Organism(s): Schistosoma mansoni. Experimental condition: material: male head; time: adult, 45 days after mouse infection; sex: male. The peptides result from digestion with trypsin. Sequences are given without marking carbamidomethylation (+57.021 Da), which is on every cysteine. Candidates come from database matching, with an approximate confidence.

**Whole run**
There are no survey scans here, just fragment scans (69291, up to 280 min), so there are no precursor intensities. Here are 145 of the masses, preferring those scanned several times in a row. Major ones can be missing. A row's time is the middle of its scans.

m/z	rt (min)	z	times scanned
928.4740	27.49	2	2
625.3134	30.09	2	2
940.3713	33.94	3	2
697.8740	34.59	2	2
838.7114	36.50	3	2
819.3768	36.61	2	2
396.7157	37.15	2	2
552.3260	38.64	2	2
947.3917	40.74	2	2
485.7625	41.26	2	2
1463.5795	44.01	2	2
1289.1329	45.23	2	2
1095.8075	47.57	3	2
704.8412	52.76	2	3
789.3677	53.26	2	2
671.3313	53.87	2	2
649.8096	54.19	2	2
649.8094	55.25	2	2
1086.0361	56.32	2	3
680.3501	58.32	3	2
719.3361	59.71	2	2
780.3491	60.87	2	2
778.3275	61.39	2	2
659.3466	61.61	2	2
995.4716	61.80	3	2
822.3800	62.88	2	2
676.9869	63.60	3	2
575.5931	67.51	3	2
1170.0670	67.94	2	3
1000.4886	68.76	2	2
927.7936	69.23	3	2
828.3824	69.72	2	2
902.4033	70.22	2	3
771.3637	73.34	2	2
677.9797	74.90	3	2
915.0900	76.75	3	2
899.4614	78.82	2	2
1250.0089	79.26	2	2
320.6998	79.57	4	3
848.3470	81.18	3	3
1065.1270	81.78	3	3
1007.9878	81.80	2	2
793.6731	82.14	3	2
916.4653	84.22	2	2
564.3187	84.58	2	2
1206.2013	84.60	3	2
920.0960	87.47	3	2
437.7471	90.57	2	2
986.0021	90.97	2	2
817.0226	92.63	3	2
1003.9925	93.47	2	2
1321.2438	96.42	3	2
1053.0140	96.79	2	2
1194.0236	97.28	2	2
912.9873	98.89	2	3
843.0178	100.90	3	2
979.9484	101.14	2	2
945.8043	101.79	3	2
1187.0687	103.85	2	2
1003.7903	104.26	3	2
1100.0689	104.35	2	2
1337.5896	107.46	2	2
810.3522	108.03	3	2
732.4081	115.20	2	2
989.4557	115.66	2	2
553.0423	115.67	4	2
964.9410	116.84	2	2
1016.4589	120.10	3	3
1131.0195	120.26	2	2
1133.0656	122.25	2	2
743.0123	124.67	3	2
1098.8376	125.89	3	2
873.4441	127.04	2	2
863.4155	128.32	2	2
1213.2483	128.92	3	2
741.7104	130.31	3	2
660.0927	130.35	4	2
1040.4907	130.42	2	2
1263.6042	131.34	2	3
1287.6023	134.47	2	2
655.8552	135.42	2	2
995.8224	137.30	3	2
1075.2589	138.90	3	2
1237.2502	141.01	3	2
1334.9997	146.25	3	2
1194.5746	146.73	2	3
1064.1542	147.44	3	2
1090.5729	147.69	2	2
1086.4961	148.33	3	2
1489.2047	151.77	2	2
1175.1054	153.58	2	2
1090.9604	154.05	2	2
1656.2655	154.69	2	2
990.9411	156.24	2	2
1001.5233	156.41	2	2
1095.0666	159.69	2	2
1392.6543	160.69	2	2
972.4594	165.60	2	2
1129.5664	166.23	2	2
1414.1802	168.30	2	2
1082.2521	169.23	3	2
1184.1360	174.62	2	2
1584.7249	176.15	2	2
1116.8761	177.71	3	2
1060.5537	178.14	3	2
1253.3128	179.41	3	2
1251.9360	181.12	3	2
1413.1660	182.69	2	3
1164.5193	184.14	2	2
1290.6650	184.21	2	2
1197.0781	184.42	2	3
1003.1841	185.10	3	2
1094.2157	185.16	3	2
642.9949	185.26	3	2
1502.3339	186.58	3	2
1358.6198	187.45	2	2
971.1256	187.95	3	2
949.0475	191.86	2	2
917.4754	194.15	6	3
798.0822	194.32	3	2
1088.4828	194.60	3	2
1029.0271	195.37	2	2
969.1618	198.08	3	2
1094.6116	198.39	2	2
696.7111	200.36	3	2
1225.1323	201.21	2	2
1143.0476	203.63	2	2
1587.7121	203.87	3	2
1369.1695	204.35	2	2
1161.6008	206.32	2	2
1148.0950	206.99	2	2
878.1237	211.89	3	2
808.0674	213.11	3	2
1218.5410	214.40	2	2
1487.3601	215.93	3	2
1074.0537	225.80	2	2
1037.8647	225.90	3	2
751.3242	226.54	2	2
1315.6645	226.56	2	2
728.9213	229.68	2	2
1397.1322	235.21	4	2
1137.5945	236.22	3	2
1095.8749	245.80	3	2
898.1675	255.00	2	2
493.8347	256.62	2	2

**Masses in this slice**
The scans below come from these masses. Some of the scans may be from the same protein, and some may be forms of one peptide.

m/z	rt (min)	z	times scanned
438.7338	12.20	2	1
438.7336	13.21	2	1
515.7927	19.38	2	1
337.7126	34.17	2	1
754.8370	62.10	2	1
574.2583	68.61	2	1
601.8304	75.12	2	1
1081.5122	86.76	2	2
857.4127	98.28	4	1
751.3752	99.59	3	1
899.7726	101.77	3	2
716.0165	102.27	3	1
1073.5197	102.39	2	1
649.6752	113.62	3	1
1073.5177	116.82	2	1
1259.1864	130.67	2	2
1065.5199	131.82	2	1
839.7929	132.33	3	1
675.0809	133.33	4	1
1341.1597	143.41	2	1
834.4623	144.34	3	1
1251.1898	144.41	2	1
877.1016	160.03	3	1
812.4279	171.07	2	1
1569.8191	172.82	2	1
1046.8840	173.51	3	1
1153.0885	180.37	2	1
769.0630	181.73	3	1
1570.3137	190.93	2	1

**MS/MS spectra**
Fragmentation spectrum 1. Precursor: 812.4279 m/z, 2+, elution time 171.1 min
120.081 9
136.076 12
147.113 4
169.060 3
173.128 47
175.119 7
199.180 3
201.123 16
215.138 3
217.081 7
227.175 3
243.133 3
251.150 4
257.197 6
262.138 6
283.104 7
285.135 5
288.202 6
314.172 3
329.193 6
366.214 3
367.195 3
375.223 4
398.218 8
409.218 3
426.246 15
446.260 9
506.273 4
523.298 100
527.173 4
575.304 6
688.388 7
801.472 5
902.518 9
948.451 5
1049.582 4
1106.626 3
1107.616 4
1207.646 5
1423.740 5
Fragment annotation:
a2	173.128
b2	201.123
y4	446.260
y8	902.518
immonium F	120.081
y6	688.388
y5	575.304
y2	262.138
y7	801.472
y11	1207.646
y13	1423.740
y1	147.113
y9	1049.582
y3	375.223
int LEA	314.172
Best candidate: TVTDTGFTLLEALDK, 99%
Source protein: Elongation factor 1-alpha (G4VAD2)

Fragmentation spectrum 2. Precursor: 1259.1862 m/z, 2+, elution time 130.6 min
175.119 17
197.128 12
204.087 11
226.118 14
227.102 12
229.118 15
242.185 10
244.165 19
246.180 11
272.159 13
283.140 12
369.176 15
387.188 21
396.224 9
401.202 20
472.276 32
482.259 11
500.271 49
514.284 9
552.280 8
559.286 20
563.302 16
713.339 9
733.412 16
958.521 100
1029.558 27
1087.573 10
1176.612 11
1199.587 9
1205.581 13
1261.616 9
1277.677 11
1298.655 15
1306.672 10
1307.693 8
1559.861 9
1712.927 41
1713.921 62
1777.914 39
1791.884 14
Fragment annotation:
y9	958.521
y17-CH4SO iso1	1713.921
b5	500.271
y17-CH4SO	1712.927
a5	472.276
y10	1029.558
b4	387.188
int ETGI	401.202
y7	733.412
y5	563.302
b2	229.118
b4-H2O	369.176
int PQ	226.118
int TGI	272.159
int PQG	283.140
y12	1277.677
y2	246.180
b5-H2O	482.259
y11	1176.612
int IK	242.185
int PQGL	396.224
b15	1559.861
Best candidate: VETGIIKPGM(+15.99)VVTFAPQGLSTEVK, 90%
Source protein: Elongation factor 1-alpha (G4VAD2)

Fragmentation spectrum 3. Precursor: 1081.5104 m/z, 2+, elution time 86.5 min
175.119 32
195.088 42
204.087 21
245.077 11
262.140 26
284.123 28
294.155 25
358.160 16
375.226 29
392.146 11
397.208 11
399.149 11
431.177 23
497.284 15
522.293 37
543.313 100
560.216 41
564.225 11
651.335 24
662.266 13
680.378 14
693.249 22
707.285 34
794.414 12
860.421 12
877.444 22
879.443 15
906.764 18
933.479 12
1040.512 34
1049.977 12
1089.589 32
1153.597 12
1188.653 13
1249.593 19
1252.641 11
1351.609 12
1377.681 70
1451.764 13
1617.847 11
Fragment annotation:
y5	543.313
y9	1040.512
int PGE	284.123
b6-H2O	693.249
y6	680.378
y13	1451.764
y7	794.414
y10	1153.597
b12-NH3	1351.609
int PGEI	397.208
b4-H2O	399.149
b5	564.225
Best candidate: EAESFM(+15.99)AQVIVM(+15.99)NHPGEIK, 90%
Source protein: Elongation factor 1-alpha (G4VAD2)

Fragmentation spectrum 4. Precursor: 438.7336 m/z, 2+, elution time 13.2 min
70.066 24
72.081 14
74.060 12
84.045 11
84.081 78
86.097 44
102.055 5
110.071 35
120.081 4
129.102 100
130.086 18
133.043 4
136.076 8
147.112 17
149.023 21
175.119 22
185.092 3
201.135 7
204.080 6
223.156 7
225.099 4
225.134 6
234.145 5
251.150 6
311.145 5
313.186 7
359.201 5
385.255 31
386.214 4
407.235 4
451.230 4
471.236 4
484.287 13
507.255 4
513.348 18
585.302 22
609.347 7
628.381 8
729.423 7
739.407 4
Fragment annotation:
immonium K-NH3	84.081
immonium L/I	86.097
y3	385.255
immonium P	70.066
y1	175.119
y4	513.348
immonium T	74.060
y5	628.381
y6	729.423
b2-CH4SO	185.092
Best candidate: M(+15.99)TDKPLR, 99%
Source protein: Elongation factor 1-alpha (G4VAD2)

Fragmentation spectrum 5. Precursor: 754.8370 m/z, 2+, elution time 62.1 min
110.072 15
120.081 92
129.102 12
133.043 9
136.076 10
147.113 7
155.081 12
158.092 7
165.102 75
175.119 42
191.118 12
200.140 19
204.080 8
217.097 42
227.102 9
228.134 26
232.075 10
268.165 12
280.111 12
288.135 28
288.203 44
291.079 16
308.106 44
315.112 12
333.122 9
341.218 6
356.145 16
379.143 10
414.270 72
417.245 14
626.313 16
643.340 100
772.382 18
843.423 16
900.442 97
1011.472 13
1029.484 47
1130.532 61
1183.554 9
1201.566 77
Fragment annotation:
y5	643.340
y8	900.442
immonium F	120.081
y11	1201.566
y10	1130.532
y9	1029.484
b2	308.106
y2	288.203
y1	175.119
y6	772.382
y7	843.423
int EPE	356.145
y5-NH3	626.313
y3	417.245
y9-H2O	1011.472
a2	280.111
int CAT-H2O	315.112
b3	379.143
int CA	232.075
int EP	227.102
int CAT	333.122
y11-H2O	1183.554
immonium C(cam)	133.043
int CA-CO	204.080
y1-NH3	158.092
Best candidate: FCATEGAEPEEIR, 99%
Source protein: Protein quiver (G4VKC4)

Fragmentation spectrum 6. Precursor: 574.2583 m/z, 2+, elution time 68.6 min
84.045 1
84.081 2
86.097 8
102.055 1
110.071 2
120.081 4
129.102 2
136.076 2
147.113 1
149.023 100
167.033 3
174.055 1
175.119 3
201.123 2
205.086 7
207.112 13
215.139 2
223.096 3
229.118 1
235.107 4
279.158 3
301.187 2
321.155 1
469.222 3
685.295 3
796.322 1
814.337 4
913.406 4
Fragment annotation:
a2	207.112
b2	235.107
y6	814.337
immonium F	120.081
y7	913.406
y3	469.222
y1	175.119
y5	685.295
immonium Y	136.076
y6-H2O	796.322
immonium E-H2O	84.045
y2-NH3	321.155
immonium E	102.055
Best candidate: SFVETDMYR, 99%
Source protein: Protein quiver (G4VKC4)

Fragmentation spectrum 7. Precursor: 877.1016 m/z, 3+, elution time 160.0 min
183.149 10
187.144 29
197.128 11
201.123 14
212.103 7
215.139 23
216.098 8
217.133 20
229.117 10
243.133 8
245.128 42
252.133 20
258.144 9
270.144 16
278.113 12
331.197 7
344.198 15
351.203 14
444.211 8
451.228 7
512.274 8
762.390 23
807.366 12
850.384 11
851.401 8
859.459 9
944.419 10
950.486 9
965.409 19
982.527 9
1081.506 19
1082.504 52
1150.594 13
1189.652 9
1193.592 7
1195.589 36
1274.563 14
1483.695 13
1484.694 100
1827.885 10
Fragment annotation:
y13	1484.694
y4-NH3 2+	252.133
int VPF	344.198
y11	1274.563
y7	807.366
y8	944.419
y16	1827.885
y2-H2O	258.144
Best candidate: VGYNPATVPFVPISGWHGDN(+0.98)MIEK, 55%
Source protein: Elongation factor 1-alpha (G4VAD2), if the peptide is right

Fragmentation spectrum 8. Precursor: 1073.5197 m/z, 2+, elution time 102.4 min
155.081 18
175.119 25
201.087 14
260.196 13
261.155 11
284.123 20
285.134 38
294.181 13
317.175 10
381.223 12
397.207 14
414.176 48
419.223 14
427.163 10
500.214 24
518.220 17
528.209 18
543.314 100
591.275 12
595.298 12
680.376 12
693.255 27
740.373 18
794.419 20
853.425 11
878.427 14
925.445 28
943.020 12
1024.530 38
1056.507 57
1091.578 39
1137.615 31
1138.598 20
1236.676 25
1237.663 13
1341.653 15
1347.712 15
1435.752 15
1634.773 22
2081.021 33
Relative to scan 3, the neutral mass is about 15.98 Da lighter. Recurring here: that scan's y5, y6 and y7. Shifted by that mass: that scan's y9 to 1024.530, y10 to 1137.615, y13 to 1435.752.
Fragment annotation:
y5	543.314
y9	1024.530
y10	1137.615
y8	925.445
b6-H2O	693.255
y11	1236.676
int PGE	284.123
y7	794.419
y13	1435.752
y12-NH3	1347.712
int PGEI	397.207
b2	201.087
y2	260.196
y6	680.376
Best candidate: EAESFM(+15.99)AQVIVMNHPGEIK, 99%
Source protein: Elongation factor 1-alpha (G4VAD2)

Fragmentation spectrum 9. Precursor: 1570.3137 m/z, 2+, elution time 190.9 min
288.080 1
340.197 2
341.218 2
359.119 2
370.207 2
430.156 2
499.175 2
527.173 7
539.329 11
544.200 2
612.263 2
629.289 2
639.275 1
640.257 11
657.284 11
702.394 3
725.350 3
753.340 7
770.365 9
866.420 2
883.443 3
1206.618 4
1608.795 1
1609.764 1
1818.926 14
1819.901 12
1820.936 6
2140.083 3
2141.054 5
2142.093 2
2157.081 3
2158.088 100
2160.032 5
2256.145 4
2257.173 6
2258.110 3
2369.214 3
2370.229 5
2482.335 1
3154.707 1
Fragment annotation:
y18	2158.088
y15	1818.926
y5	539.329
b7	657.284
b7-NH3	640.257
b8	770.365
b6-NH3	527.173
b8-NH3	753.340
y19	2257.173
y18-NH3	2141.054
y20	2370.229
y10	1206.618
b9	883.443
y18-H2O	2140.083
y6	702.394
b6	544.200
b9-NH3	866.420
int NIL	341.218
a7	629.289
b5	430.156
int PNK	340.197
int AANI	370.207
b4	359.119
b3	288.080
y13	1608.795
b7-H2O	639.275
Best candidate: N(+0.98)GDAANILLVPNKPLCLETFQQYPPLGR, 75%
Source protein: Elongation factor 1-alpha (G4VAD2), if the peptide is right

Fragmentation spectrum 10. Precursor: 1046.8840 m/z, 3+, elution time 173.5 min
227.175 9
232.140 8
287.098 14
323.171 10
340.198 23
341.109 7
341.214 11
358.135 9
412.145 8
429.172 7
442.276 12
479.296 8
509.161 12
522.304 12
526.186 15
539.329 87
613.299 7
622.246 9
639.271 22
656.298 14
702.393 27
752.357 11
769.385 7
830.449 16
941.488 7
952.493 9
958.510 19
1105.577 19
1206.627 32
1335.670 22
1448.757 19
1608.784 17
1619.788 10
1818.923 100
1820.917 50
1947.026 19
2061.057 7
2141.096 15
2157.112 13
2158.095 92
Fragment annotation:
y15	1818.923
y18	2158.095
y5	539.329
y10	1206.627
y6	702.393
int PNK	340.198
y11	1335.670
b7-NH3	639.271
y16	1947.026
y9	1105.577
y12	1448.757
y8	958.510
y13	1608.784
y7	830.449
y18-NH3	2141.096
b6-NH3	526.186
b7	656.298
b3	287.098
y5-NH3	522.304
y4	442.276
b8-NH3	752.357
int IL	227.175
b4	358.135
b5-NH3	412.145
y2	232.140
b8	769.385
b4-NH3	341.109
y17	2061.057
b5	429.172
y8-NH3	941.488
int PLCLE	613.299
Best candidate: NGDAANILLVPNKPLCLETFQQYPPLGR, 99%
Source protein: Elongation factor 1-alpha (G4VAD2)

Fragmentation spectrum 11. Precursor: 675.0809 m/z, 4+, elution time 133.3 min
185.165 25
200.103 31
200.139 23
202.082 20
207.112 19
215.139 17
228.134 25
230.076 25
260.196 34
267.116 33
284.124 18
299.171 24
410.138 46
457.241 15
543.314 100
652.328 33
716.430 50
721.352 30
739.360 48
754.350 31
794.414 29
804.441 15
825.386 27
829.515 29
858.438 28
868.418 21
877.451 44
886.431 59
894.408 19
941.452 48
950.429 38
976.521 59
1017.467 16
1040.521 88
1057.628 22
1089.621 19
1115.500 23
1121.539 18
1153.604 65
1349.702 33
Against scan 3, this peptide measures about 535.29 Da heavier. Recurring here: that scan's y5, y7, y9 and y10.
Fragment annotation:
y5	543.314
y9	1040.521
y10	1153.604
y9-CH4SO	976.521
y8	941.452
y8-CH4SO	877.451
b9-H2O	950.429
y2	260.196
int PPKEAE	652.328
y7	794.414
b2	230.076
int AQV	299.171
b10	1115.500
a2	202.082
int PGE	284.124
Best candidate: NDPPKEAESFMAQVIVM(+15.99)NHPGEIK, 90%
Source protein: Elongation factor 1-alpha (G4VAD2)

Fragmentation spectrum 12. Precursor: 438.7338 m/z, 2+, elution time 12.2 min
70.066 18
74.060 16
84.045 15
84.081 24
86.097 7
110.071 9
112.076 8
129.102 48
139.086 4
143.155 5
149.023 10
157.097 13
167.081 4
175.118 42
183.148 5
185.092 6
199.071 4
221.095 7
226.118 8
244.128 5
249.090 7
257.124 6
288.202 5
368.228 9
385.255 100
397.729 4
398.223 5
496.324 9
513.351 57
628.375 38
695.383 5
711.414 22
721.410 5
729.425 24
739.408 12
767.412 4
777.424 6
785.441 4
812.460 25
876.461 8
The same precursor as scan 4. The peaks in common include that scan's y1, y3, y4, y5 and y6.
Fragment annotation:
y3	385.255
y4	513.351
y1	175.118
y5	628.375
immonium K-NH3	84.081
y6	729.425
y6-H2O	711.414
immonium P	70.066
immonium T	74.060
y4-NH3	496.324
y3-NH3	368.228
prec	876.461
immonium L/I	86.097
b2	249.090
a2	221.095
b2-CH4SO	185.092
y2	288.202
int DK	244.128
Best candidate: M(+15.99)TDKPLR, 99%
Source protein: Elongation factor 1-alpha (G4VAD2)

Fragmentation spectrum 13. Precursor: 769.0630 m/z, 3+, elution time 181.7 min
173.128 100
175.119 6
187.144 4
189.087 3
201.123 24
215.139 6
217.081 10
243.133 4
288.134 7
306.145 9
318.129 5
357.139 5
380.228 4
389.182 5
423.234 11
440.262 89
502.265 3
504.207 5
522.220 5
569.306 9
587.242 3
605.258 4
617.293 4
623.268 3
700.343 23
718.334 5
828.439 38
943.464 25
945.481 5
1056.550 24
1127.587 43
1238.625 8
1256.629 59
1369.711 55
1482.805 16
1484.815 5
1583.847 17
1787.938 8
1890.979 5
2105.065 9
Compared with scan 1, the neutral mass is about 681.33 Da heavier. The peaks in common include that scan's b2. Shifted by that mass: scan 1's y1 to 828.439 (y7 here), y2 to 943.464 (y8 here), y3 to 1056.550 (y9 here), y4 to 1127.587 (y10 here), y5 to 1256.629 (y11 here).
Fragment annotation:
a2	173.128
y4	440.262
y11	1256.629
y12	1369.711
y10	1127.587
y7	828.439
y8	943.464
b2	201.123
y9	1056.550
y6	700.343
y14	1583.847
y13	1482.805
y4-NH3	423.234
int TD	217.081
int TGF	306.145
y19	2105.065
y5	569.306
y16	1787.938
y11-H2O	1238.625
int TGF-H2O	288.134
int TL	215.139
y1	175.119
int KME	389.182
int TDT	318.129
int TL-CO	187.144
int LE	243.133
int TD-CO	189.087
Best candidate: TVTDTGFTLLEALDKMEPPAR, 99%
Source protein: Elongation factor 1-alpha (G4VAD2)

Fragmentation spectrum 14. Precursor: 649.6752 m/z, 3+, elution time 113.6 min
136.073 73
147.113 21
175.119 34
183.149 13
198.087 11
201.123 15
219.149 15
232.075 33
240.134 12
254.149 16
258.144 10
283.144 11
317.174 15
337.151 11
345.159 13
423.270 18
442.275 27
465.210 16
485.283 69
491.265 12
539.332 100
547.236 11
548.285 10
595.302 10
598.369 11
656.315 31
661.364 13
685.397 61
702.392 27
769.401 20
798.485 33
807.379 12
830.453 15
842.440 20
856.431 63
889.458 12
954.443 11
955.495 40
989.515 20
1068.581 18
Against scan 10, this peptide measures about 1191.63 Da lighter. The peaks in common include scan 10's y4, y5, y6 and y7.
Fragment annotation:
y5	539.332
immonium Y	136.073
y1	175.119
y6	702.392
y4	442.275
b7	842.440
b8	989.515
y7	830.453
y10-NH3 2+	595.302
Best candidate: KPLCLETFQQYPPLGR, 90%
Source protein: Elongation factor 1-alpha (G4VAD2)

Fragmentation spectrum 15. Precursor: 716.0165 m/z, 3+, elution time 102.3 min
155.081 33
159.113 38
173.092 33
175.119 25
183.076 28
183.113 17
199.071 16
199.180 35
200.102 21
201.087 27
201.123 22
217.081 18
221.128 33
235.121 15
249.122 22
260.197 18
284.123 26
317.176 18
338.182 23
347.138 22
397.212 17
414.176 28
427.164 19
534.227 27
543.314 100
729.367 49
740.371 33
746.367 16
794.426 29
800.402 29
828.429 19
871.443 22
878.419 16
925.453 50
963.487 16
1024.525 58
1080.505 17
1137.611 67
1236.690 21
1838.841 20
The same neutral mass as scan 8, at another charge and at about the same time. Shared peaks include scan 8's b2, y2, y5, y8, y9 and y10.
Fragment annotation:
y5	543.314
y10	1137.611
y9	1024.525
y8	925.453
a2	173.092
b2-H2O	183.076
b2	201.087
int PGE	284.123
int M(+15.99)AQ	347.138
y2	260.197
Best candidate: EAESFM(+15.99)AQVIVMNHPGEIK, 90%
Source protein: Elongation factor 1-alpha (G4VAD2)

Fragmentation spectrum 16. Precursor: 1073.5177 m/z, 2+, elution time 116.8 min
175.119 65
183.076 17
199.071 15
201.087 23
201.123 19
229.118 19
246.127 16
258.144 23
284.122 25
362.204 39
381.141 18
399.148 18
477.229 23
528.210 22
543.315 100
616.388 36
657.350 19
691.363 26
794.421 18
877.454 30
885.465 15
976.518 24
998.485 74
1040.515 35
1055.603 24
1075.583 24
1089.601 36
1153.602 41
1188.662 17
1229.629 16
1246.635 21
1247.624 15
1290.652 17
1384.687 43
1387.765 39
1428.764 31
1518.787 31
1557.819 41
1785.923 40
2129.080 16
The same precursor as scan 8, but 14 min later. A modification may sit on another residue here, which would move the fragments between the two sites. Shared peaks include that scan's b2, y5 and y7.
Fragment annotation:
y5	543.315
y10	1153.602
y13-CH4SO	1387.765
y10-CH4SO	1089.601
y9	1040.515
y8-CH4SO	877.454
int PGE	284.122
y9-CH4SO	976.518
b2	201.087
b4-H2O	399.148
y7	794.421
b2-H2O	183.076
Best candidate: EAESFMAQVIVM(+15.99)NHPGEIK, 90%
Source protein: Elongation factor 1-alpha (G4VAD2)
Probably mixed in: LDGNMVVRPYTPITLDSQK (2+, m/z 1074.06): b2 229.118, y3 362.204, y4 477.229, y6 691.363, b8 885.465, b16 1785.923

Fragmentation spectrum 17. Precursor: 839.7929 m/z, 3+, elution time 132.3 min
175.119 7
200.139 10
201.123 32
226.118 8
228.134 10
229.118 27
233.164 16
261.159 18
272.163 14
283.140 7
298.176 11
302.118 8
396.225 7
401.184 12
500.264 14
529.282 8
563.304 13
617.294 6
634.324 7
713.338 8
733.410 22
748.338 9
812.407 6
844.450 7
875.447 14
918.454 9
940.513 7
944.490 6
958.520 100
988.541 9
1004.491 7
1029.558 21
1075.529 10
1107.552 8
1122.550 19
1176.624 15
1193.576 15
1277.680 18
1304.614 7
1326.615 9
Same neutral mass as scan 2, in a different charge state, but 2 min later. The peaks in common include that scan's b2, y5, y7, y9, y10, y11 and y12.
Fragment annotation:
y9	958.520
a2	201.123
b2	229.118
y7	733.410
y10	1029.558
y12	1277.680
y11	1176.624
y5	563.304
int PGM(+15.99)V	401.184
int PGM(+15.99)	302.118
int PQ	226.118
y8-NH3	844.450
y9-H2O	940.513
int PQG	283.140
int PQGL	396.225
y18-NH3 2+	944.490
Best candidate: VETGIIKPGM(+15.99)VVTFAPQGLSTEVK, 90%
Source protein: Elongation factor 1-alpha (G4VAD2)

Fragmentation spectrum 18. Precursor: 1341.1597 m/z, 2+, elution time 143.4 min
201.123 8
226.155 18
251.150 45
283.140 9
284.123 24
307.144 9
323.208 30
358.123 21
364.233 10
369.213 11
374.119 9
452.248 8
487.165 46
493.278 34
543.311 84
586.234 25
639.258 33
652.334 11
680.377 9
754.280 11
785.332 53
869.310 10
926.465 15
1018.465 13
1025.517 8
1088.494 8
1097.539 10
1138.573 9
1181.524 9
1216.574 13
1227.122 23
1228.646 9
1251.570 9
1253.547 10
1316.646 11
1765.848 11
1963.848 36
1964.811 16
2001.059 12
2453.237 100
Fragment annotation:
y5	543.311
y6	680.377
Best candidate: NDPPKEAESFMAQVIVMNHPGEIK, 60%
Source protein: Elongation factor 1-alpha (G4VAD2), if the peptide is right

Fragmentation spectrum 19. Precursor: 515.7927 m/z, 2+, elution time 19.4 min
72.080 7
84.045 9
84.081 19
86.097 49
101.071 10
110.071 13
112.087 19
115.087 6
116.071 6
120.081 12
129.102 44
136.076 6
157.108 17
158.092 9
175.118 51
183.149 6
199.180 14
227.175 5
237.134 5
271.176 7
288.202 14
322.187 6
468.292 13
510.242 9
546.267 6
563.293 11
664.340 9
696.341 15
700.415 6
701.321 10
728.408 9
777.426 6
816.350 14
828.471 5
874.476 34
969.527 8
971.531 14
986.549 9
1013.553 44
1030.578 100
Fragment annotation:
prec	1030.578
y1	175.118
immonium L/I	86.097
y7	874.476
immonium R-NH3	112.087
y1-H2O	157.108
b4	468.292
y4	563.293
immonium Q	101.071
b6	728.408
y1-NH3	158.092
y5	664.340
immonium Q-NH3	84.045
y6	777.426
y4-NH3	546.267
immonium Y	136.076
a6	700.415
b2-NH3	237.134
Best candidate: RPLTPYQR, 99%
Source protein: Protein quiver (G4VKC4)

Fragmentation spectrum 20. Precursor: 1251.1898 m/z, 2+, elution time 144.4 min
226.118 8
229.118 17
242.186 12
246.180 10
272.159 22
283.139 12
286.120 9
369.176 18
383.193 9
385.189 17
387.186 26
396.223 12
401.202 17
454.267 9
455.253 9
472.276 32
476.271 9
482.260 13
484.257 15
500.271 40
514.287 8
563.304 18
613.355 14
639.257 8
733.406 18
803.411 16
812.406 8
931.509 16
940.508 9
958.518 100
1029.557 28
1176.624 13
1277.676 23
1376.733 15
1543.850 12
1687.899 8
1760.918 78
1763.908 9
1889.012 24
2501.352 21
Relative to scan 17, the neutral mass is about 15.99 Da lighter. Shared peaks include that scan's b2, y5, y7, y9, y10, y11 and y12.
Fragment annotation:
y9	958.518
y17	1760.918
b5	500.271
a5	472.276
y10	1029.557
b4	387.186
y18	1889.012
y12	1277.676
int TGI	272.159
prec	2501.352
b4-H2O	369.176
y5	563.304
y7	733.406
int PGMV	385.189
int ETGI	401.202
b2	229.118
y13	1376.733
int PGMVV	484.257
b6	613.355
b5-H2O	482.260
y11	1176.624
b15	1543.850
int IK	242.186
int PQGL	396.223
int PQG	283.139
y2	246.180
int PGM	286.120
y9-H2O	940.508
y4	476.271
int PQ	226.118
Best candidate: VETGIIKPGMVVTFAPQGLSTEVK, 99%
Source protein: Elongation factor 1-alpha (G4VAD2)

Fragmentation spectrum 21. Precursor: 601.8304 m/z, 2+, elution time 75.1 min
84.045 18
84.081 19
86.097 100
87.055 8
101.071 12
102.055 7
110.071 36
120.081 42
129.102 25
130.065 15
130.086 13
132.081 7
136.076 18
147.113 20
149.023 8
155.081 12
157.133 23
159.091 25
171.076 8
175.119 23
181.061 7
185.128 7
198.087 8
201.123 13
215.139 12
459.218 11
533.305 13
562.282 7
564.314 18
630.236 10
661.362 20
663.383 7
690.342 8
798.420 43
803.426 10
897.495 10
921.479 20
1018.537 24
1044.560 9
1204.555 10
Fragment annotation:
immonium L/I	86.097
immonium F	120.081
y1-H2O	129.102
y10	1018.537
a2	157.133
y9	921.479
y1	147.113
immonium K-NH3	84.081
y5	564.314
y1-NH3	130.086
immonium N	87.055
b2	185.128
y6	663.383
Best candidate: ALPGSNVGFNVK, 90%
Source protein: Elongation factor 1-alpha (G4VAD2)

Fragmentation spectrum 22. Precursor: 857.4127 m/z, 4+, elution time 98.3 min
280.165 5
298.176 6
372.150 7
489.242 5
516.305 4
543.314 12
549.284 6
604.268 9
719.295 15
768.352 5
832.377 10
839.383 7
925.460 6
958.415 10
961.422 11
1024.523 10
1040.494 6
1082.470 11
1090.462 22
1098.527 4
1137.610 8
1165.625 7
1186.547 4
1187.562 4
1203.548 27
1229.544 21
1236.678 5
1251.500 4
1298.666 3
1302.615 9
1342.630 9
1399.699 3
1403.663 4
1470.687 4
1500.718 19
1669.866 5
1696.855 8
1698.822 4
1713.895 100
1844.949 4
Fragment annotation:
y5	543.314
b10	958.415
y9	1024.523
y10	1137.610
y8	925.460
y11	1236.678
Best candidate: GNVAGDSKNDPPKEAESFM(+15.99)AQVIVMNHPGEIK at M+1, 35%; else GNVAGDSKNDPPKEAESFM(+15.99)AQ(+0.98)VIVMNHPGEIK, 15%
Source protein: Elongation factor 1-alpha (G4VAD2), if the peptide is right

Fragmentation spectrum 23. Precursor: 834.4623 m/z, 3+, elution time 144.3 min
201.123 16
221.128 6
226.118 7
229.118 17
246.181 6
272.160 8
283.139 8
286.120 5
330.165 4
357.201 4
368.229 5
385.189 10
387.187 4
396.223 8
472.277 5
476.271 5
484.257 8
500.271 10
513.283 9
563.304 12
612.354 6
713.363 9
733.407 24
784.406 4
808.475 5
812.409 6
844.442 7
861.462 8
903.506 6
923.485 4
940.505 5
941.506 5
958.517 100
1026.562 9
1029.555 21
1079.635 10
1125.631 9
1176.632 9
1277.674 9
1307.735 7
The same neutral mass as scan 20, at another charge and at about the same time. The peaks in common include scan 20's y2, y4, y5, y7, y9, y10, y11 and y12.
Fragment annotation:
y9	958.517
y7	733.407
y10	1029.555
b2	229.118
a2	201.123
y5	563.304
b5	500.271
int PGMV	385.189
b11	1125.631
b10	1026.562
y11	1176.632
y12	1277.674
int TGI	272.160
int PGMVV	484.257
int PQGL	396.223
y8	861.462
int PQG	283.139
b13-H2O	1307.735
int PQ	226.118
y8-NH3	844.442
y2	246.181
a5	472.277
y4	476.271
y9-H2O iso1	941.506
y9-H2O	940.505
int PGM	286.120
b4	387.187
b3	330.165
Best candidate: VETGIIKPGMVVTFAPQGLSTEVK, 99%
Source protein: Elongation factor 1-alpha (G4VAD2)

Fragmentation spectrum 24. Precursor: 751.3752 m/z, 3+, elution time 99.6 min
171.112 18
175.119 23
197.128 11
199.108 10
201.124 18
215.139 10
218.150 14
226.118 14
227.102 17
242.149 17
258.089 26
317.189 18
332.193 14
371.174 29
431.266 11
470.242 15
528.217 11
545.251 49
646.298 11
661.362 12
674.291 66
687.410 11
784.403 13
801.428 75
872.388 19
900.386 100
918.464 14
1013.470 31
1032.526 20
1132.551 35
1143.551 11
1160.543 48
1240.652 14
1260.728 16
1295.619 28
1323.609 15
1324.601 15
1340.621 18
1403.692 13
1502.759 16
Fragment annotation:
b7	900.386
y7	801.428
b5	674.291
b4	545.251
b9	1160.543
a9	1132.551
b8	1013.470
int PCI	371.174
int PC	258.089
a7	872.388
y2-NH3	201.124
int EP	227.102
b10	1323.609
int PCIV	470.242
y2	218.150
y3	332.193
y7-NH3	784.403
b4-NH3	528.217
a5	646.298
y4	431.266
int EP-CO	199.108
Best candidate: RCLDEPELFYKPCIVNAK, 99%
Source protein: Protein quiver (G4VKC4)

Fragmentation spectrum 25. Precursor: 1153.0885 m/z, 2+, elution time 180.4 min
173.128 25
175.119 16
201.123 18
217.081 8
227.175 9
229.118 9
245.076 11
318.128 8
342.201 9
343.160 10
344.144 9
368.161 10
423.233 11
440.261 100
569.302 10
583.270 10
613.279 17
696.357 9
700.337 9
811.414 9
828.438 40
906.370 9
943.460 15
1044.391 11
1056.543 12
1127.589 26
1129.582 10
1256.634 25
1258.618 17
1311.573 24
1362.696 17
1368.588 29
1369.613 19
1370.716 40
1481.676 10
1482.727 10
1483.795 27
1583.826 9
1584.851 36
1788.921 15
Same neutral mass as scan 13, in a different charge state. Shared peaks include that scan's y5, y6, y7, y8, y9, y10, y11 and y14.
Fragment annotation:
y4	440.261
y7	828.438
y10	1127.589
y11	1256.634
a2	173.128
b2	201.123
b13	1362.696
y1	175.119
y8	943.460
y9	1056.543
y4-NH3	423.233
y5	569.302
int LL	227.175
y7-NH3	811.414
y14	1583.826
y6	700.337
int LD	229.118
int TDT	318.128
int TD	217.081
Best candidate: TVTDTGFTLLEALDKMEPPAR, 99%
Source protein: Elongation factor 1-alpha (G4VAD2)

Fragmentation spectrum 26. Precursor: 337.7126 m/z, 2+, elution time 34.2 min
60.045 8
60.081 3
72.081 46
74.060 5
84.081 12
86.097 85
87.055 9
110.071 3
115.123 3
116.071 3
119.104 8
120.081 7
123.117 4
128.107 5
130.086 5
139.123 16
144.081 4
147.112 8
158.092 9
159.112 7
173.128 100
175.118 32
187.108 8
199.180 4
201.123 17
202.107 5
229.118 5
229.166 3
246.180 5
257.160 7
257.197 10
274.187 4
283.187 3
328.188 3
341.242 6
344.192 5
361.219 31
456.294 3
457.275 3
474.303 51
Fragment annotation:
immonium V	72.081
y2-NH3	201.123
immonium K-NH3	84.081
y1	147.112
a1	60.045
y1-NH3	130.086
b5	457.275
Best candidate: SAAKVAK, 85%
Source protein: Elongation factor 1-alpha (G4VAD2)

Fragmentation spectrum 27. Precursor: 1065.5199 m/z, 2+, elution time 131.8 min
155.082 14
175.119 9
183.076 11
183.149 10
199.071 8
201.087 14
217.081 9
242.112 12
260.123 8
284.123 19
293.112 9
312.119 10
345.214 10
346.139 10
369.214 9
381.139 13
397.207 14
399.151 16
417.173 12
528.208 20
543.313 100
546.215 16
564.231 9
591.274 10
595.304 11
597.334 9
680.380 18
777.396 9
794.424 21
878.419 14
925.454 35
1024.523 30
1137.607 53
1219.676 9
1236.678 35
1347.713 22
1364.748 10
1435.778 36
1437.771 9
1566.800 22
Against scan 16, this peptide measures about 16.00 Da lighter. Shared peaks include scan 16's b2, y5 and y7. Moved by the same mass: scan 16's y9 to 1024.523, y10 to 1137.607.
Fragment annotation:
y5	543.313
y10	1137.607
y13	1435.778
y11	1236.678
y8	925.454
y9	1024.523
y14	1566.800
y12-NH3	1347.713
y7	794.424
int PGE	284.123
y6	680.380
b5-H2O	546.215
b4-H2O	399.151
b2	201.087
int PGEI	397.207
int PG	155.082
b2-H2O	183.076
b3-H2O	312.119
y12	1364.748
b5	564.231
int ES	217.081
y7-NH3	777.396
int ES-H2O	199.071
Best candidate: EAESFMAQVIVMNHPGEIK, 99%
Source protein: Elongation factor 1-alpha (G4VAD2)

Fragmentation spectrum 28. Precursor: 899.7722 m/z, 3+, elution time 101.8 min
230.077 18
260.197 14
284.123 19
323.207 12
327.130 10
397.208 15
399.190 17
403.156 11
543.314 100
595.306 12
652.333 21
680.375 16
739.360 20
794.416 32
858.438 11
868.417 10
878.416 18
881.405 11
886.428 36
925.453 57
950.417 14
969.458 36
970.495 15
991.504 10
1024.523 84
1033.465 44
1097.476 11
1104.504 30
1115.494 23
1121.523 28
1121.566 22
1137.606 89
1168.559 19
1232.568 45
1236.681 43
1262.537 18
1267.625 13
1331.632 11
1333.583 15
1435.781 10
Same neutral mass as scan 11, in a different charge state, but 31 min earlier. A modification may sit on another residue here, which would move the fragments between the two sites. Recurring here: that scan's b2, b10, y2, y5 and y7.
Fragment annotation:
y5	543.314
y10	1137.606
y9	1024.523
y8	925.453
y11	1236.681
y7	794.416
b10	1115.494
int PPKEAE	652.333
int PGE	284.123
b2	230.077
b16-NH3 2+	878.416
b11	1262.537
y6	680.375
int PGEI	397.208
b12	1333.583
y2	260.197
b9-H2O	950.417
int PPK	323.207
b10-H2O	1097.476
b8	881.405
b3	327.130
y13	1435.781
Best candidate: NDPPKEAESFM(+15.99)AQVIVMNHPGEIK, 99%
Source protein: Elongation factor 1-alpha (G4VAD2)

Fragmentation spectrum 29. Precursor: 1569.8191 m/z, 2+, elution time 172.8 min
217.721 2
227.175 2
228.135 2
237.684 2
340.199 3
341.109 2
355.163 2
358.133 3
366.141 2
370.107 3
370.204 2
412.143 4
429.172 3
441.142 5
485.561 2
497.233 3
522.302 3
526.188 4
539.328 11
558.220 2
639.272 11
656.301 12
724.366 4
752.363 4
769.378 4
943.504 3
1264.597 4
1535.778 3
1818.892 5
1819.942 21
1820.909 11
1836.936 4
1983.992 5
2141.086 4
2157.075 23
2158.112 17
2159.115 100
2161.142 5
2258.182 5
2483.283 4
The same neutral mass as scan 10, in a different charge state. The peaks in common include that scan's b4, b5, b7, b8, y5, y15 and y18.
Fragment annotation:
y18	2158.112
b7	656.301
y5	539.328
b7-NH3	639.272
y15	1818.892
b8-NH3	752.363
b6-NH3	526.188
y18-NH3	2141.086
b8	769.378
b5-NH3	412.143
b5	429.172
int PNK	340.199
y5-NH3	522.302
b4	358.133
b4-NH3	341.109
Best candidate: NGDAANILLVPNKPLCLETFQQYPPLGR, 90%
Source protein: Elongation factor 1-alpha (G4VAD2)

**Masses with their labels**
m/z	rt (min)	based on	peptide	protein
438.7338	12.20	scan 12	M(+15.99)TDKPLR	Elongation factor 1-alpha (G4VAD2)
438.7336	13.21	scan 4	M(+15.99)TDKPLR	Elongation factor 1-alpha (G4VAD2)
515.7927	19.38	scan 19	RPLTPYQR	Protein quiver (G4VKC4)
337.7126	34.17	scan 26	SAAKVAK	Elongation factor 1-alpha (G4VAD2)
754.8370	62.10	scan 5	FCATEGAEPEEIR	Protein quiver (G4VKC4)
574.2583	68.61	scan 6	SFVETDMYR	Protein quiver (G4VKC4)
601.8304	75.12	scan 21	ALPGSNVGFNVK	Elongation factor 1-alpha (G4VAD2)
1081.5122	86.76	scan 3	EAESFM(+15.99)AQVIVM(+15.99)NHPGEIK	Elongation factor 1-alpha (G4VAD2)
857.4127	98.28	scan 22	GNVAGDSKNDPPKEAESFM(+15.99)AQVIVMNHPGEIK at M+1 (only a guess)	Elongation factor 1-alpha (G4VAD2), if the peptide is right
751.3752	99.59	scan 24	RCLDEPELFYKPCIVNAK	Protein quiver (G4VKC4)
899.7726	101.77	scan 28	NDPPKEAESFM(+15.99)AQVIVMNHPGEIK	Elongation factor 1-alpha (G4VAD2)
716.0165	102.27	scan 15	EAESFM(+15.99)AQVIVMNHPGEIK	Elongation factor 1-alpha (G4VAD2)
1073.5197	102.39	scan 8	EAESFM(+15.99)AQVIVMNHPGEIK	Elongation factor 1-alpha (G4VAD2)
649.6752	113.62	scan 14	KPLCLETFQQYPPLGR	Elongation factor 1-alpha (G4VAD2)
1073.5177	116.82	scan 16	EAESFMAQVIVM(+15.99)NHPGEIK	Elongation factor 1-alpha (G4VAD2)
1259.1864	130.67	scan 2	VETGIIKPGM(+15.99)VVTFAPQGLSTEVK	Elongation factor 1-alpha (G4VAD2)
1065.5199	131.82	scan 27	EAESFMAQVIVMNHPGEIK	Elongation factor 1-alpha (G4VAD2)
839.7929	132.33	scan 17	VETGIIKPGM(+15.99)VVTFAPQGLSTEVK	Elongation factor 1-alpha (G4VAD2)
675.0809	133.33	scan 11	NDPPKEAESFMAQVIVM(+15.99)NHPGEIK	Elongation factor 1-alpha (G4VAD2)
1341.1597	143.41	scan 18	NDPPKEAESFMAQVIVMNHPGEIK (uncertain)	Elongation factor 1-alpha (G4VAD2), if the peptide is right
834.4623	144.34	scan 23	VETGIIKPGMVVTFAPQGLSTEVK	Elongation factor 1-alpha (G4VAD2)
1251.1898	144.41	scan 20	VETGIIKPGMVVTFAPQGLSTEVK	Elongation factor 1-alpha (G4VAD2)
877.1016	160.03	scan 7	VGYNPATVPFVPISGWHGDN(+0.98)MIEK (uncertain)	Elongation factor 1-alpha (G4VAD2), if the peptide is right
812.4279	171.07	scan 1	TVTDTGFTLLEALDK	Elongation factor 1-alpha (G4VAD2)
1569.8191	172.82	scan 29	NGDAANILLVPNKPLCLETFQQYPPLGR	Elongation factor 1-alpha (G4VAD2)
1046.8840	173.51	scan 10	NGDAANILLVPNKPLCLETFQQYPPLGR	Elongation factor 1-alpha (G4VAD2)
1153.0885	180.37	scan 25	TVTDTGFTLLEALDKMEPPAR	Elongation factor 1-alpha (G4VAD2)
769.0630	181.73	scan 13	TVTDTGFTLLEALDKMEPPAR	Elongation factor 1-alpha (G4VAD2)
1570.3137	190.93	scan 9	N(+0.98)GDAANILLVPNKPLCLETFQQYPPLGR (uncertain)	Elongation factor 1-alpha (G4VAD2), if the peptide is right

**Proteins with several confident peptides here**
- Scans 1, 2, 3, 4, 8, 10, 11, 12, 13, 14, 15, 16, 17, 20, 21, 23, 25, 26, 27, 28 and 29: 10 peptides of Elongation factor 1-alpha (G4VAD2). These scans cover residues 224-251, 271-294, 306-317, 335-358, 400-427 and 457-463 of its 465 residues. Scans 7, 9, 18 and 22 may belong here too.
- Scans 5, 6, 19 and 24: 4 peptides of Protein quiver (G4VKC4). These scans cover residues 23-30, 54-62, 64-81 and 112-124 of its 177 residues.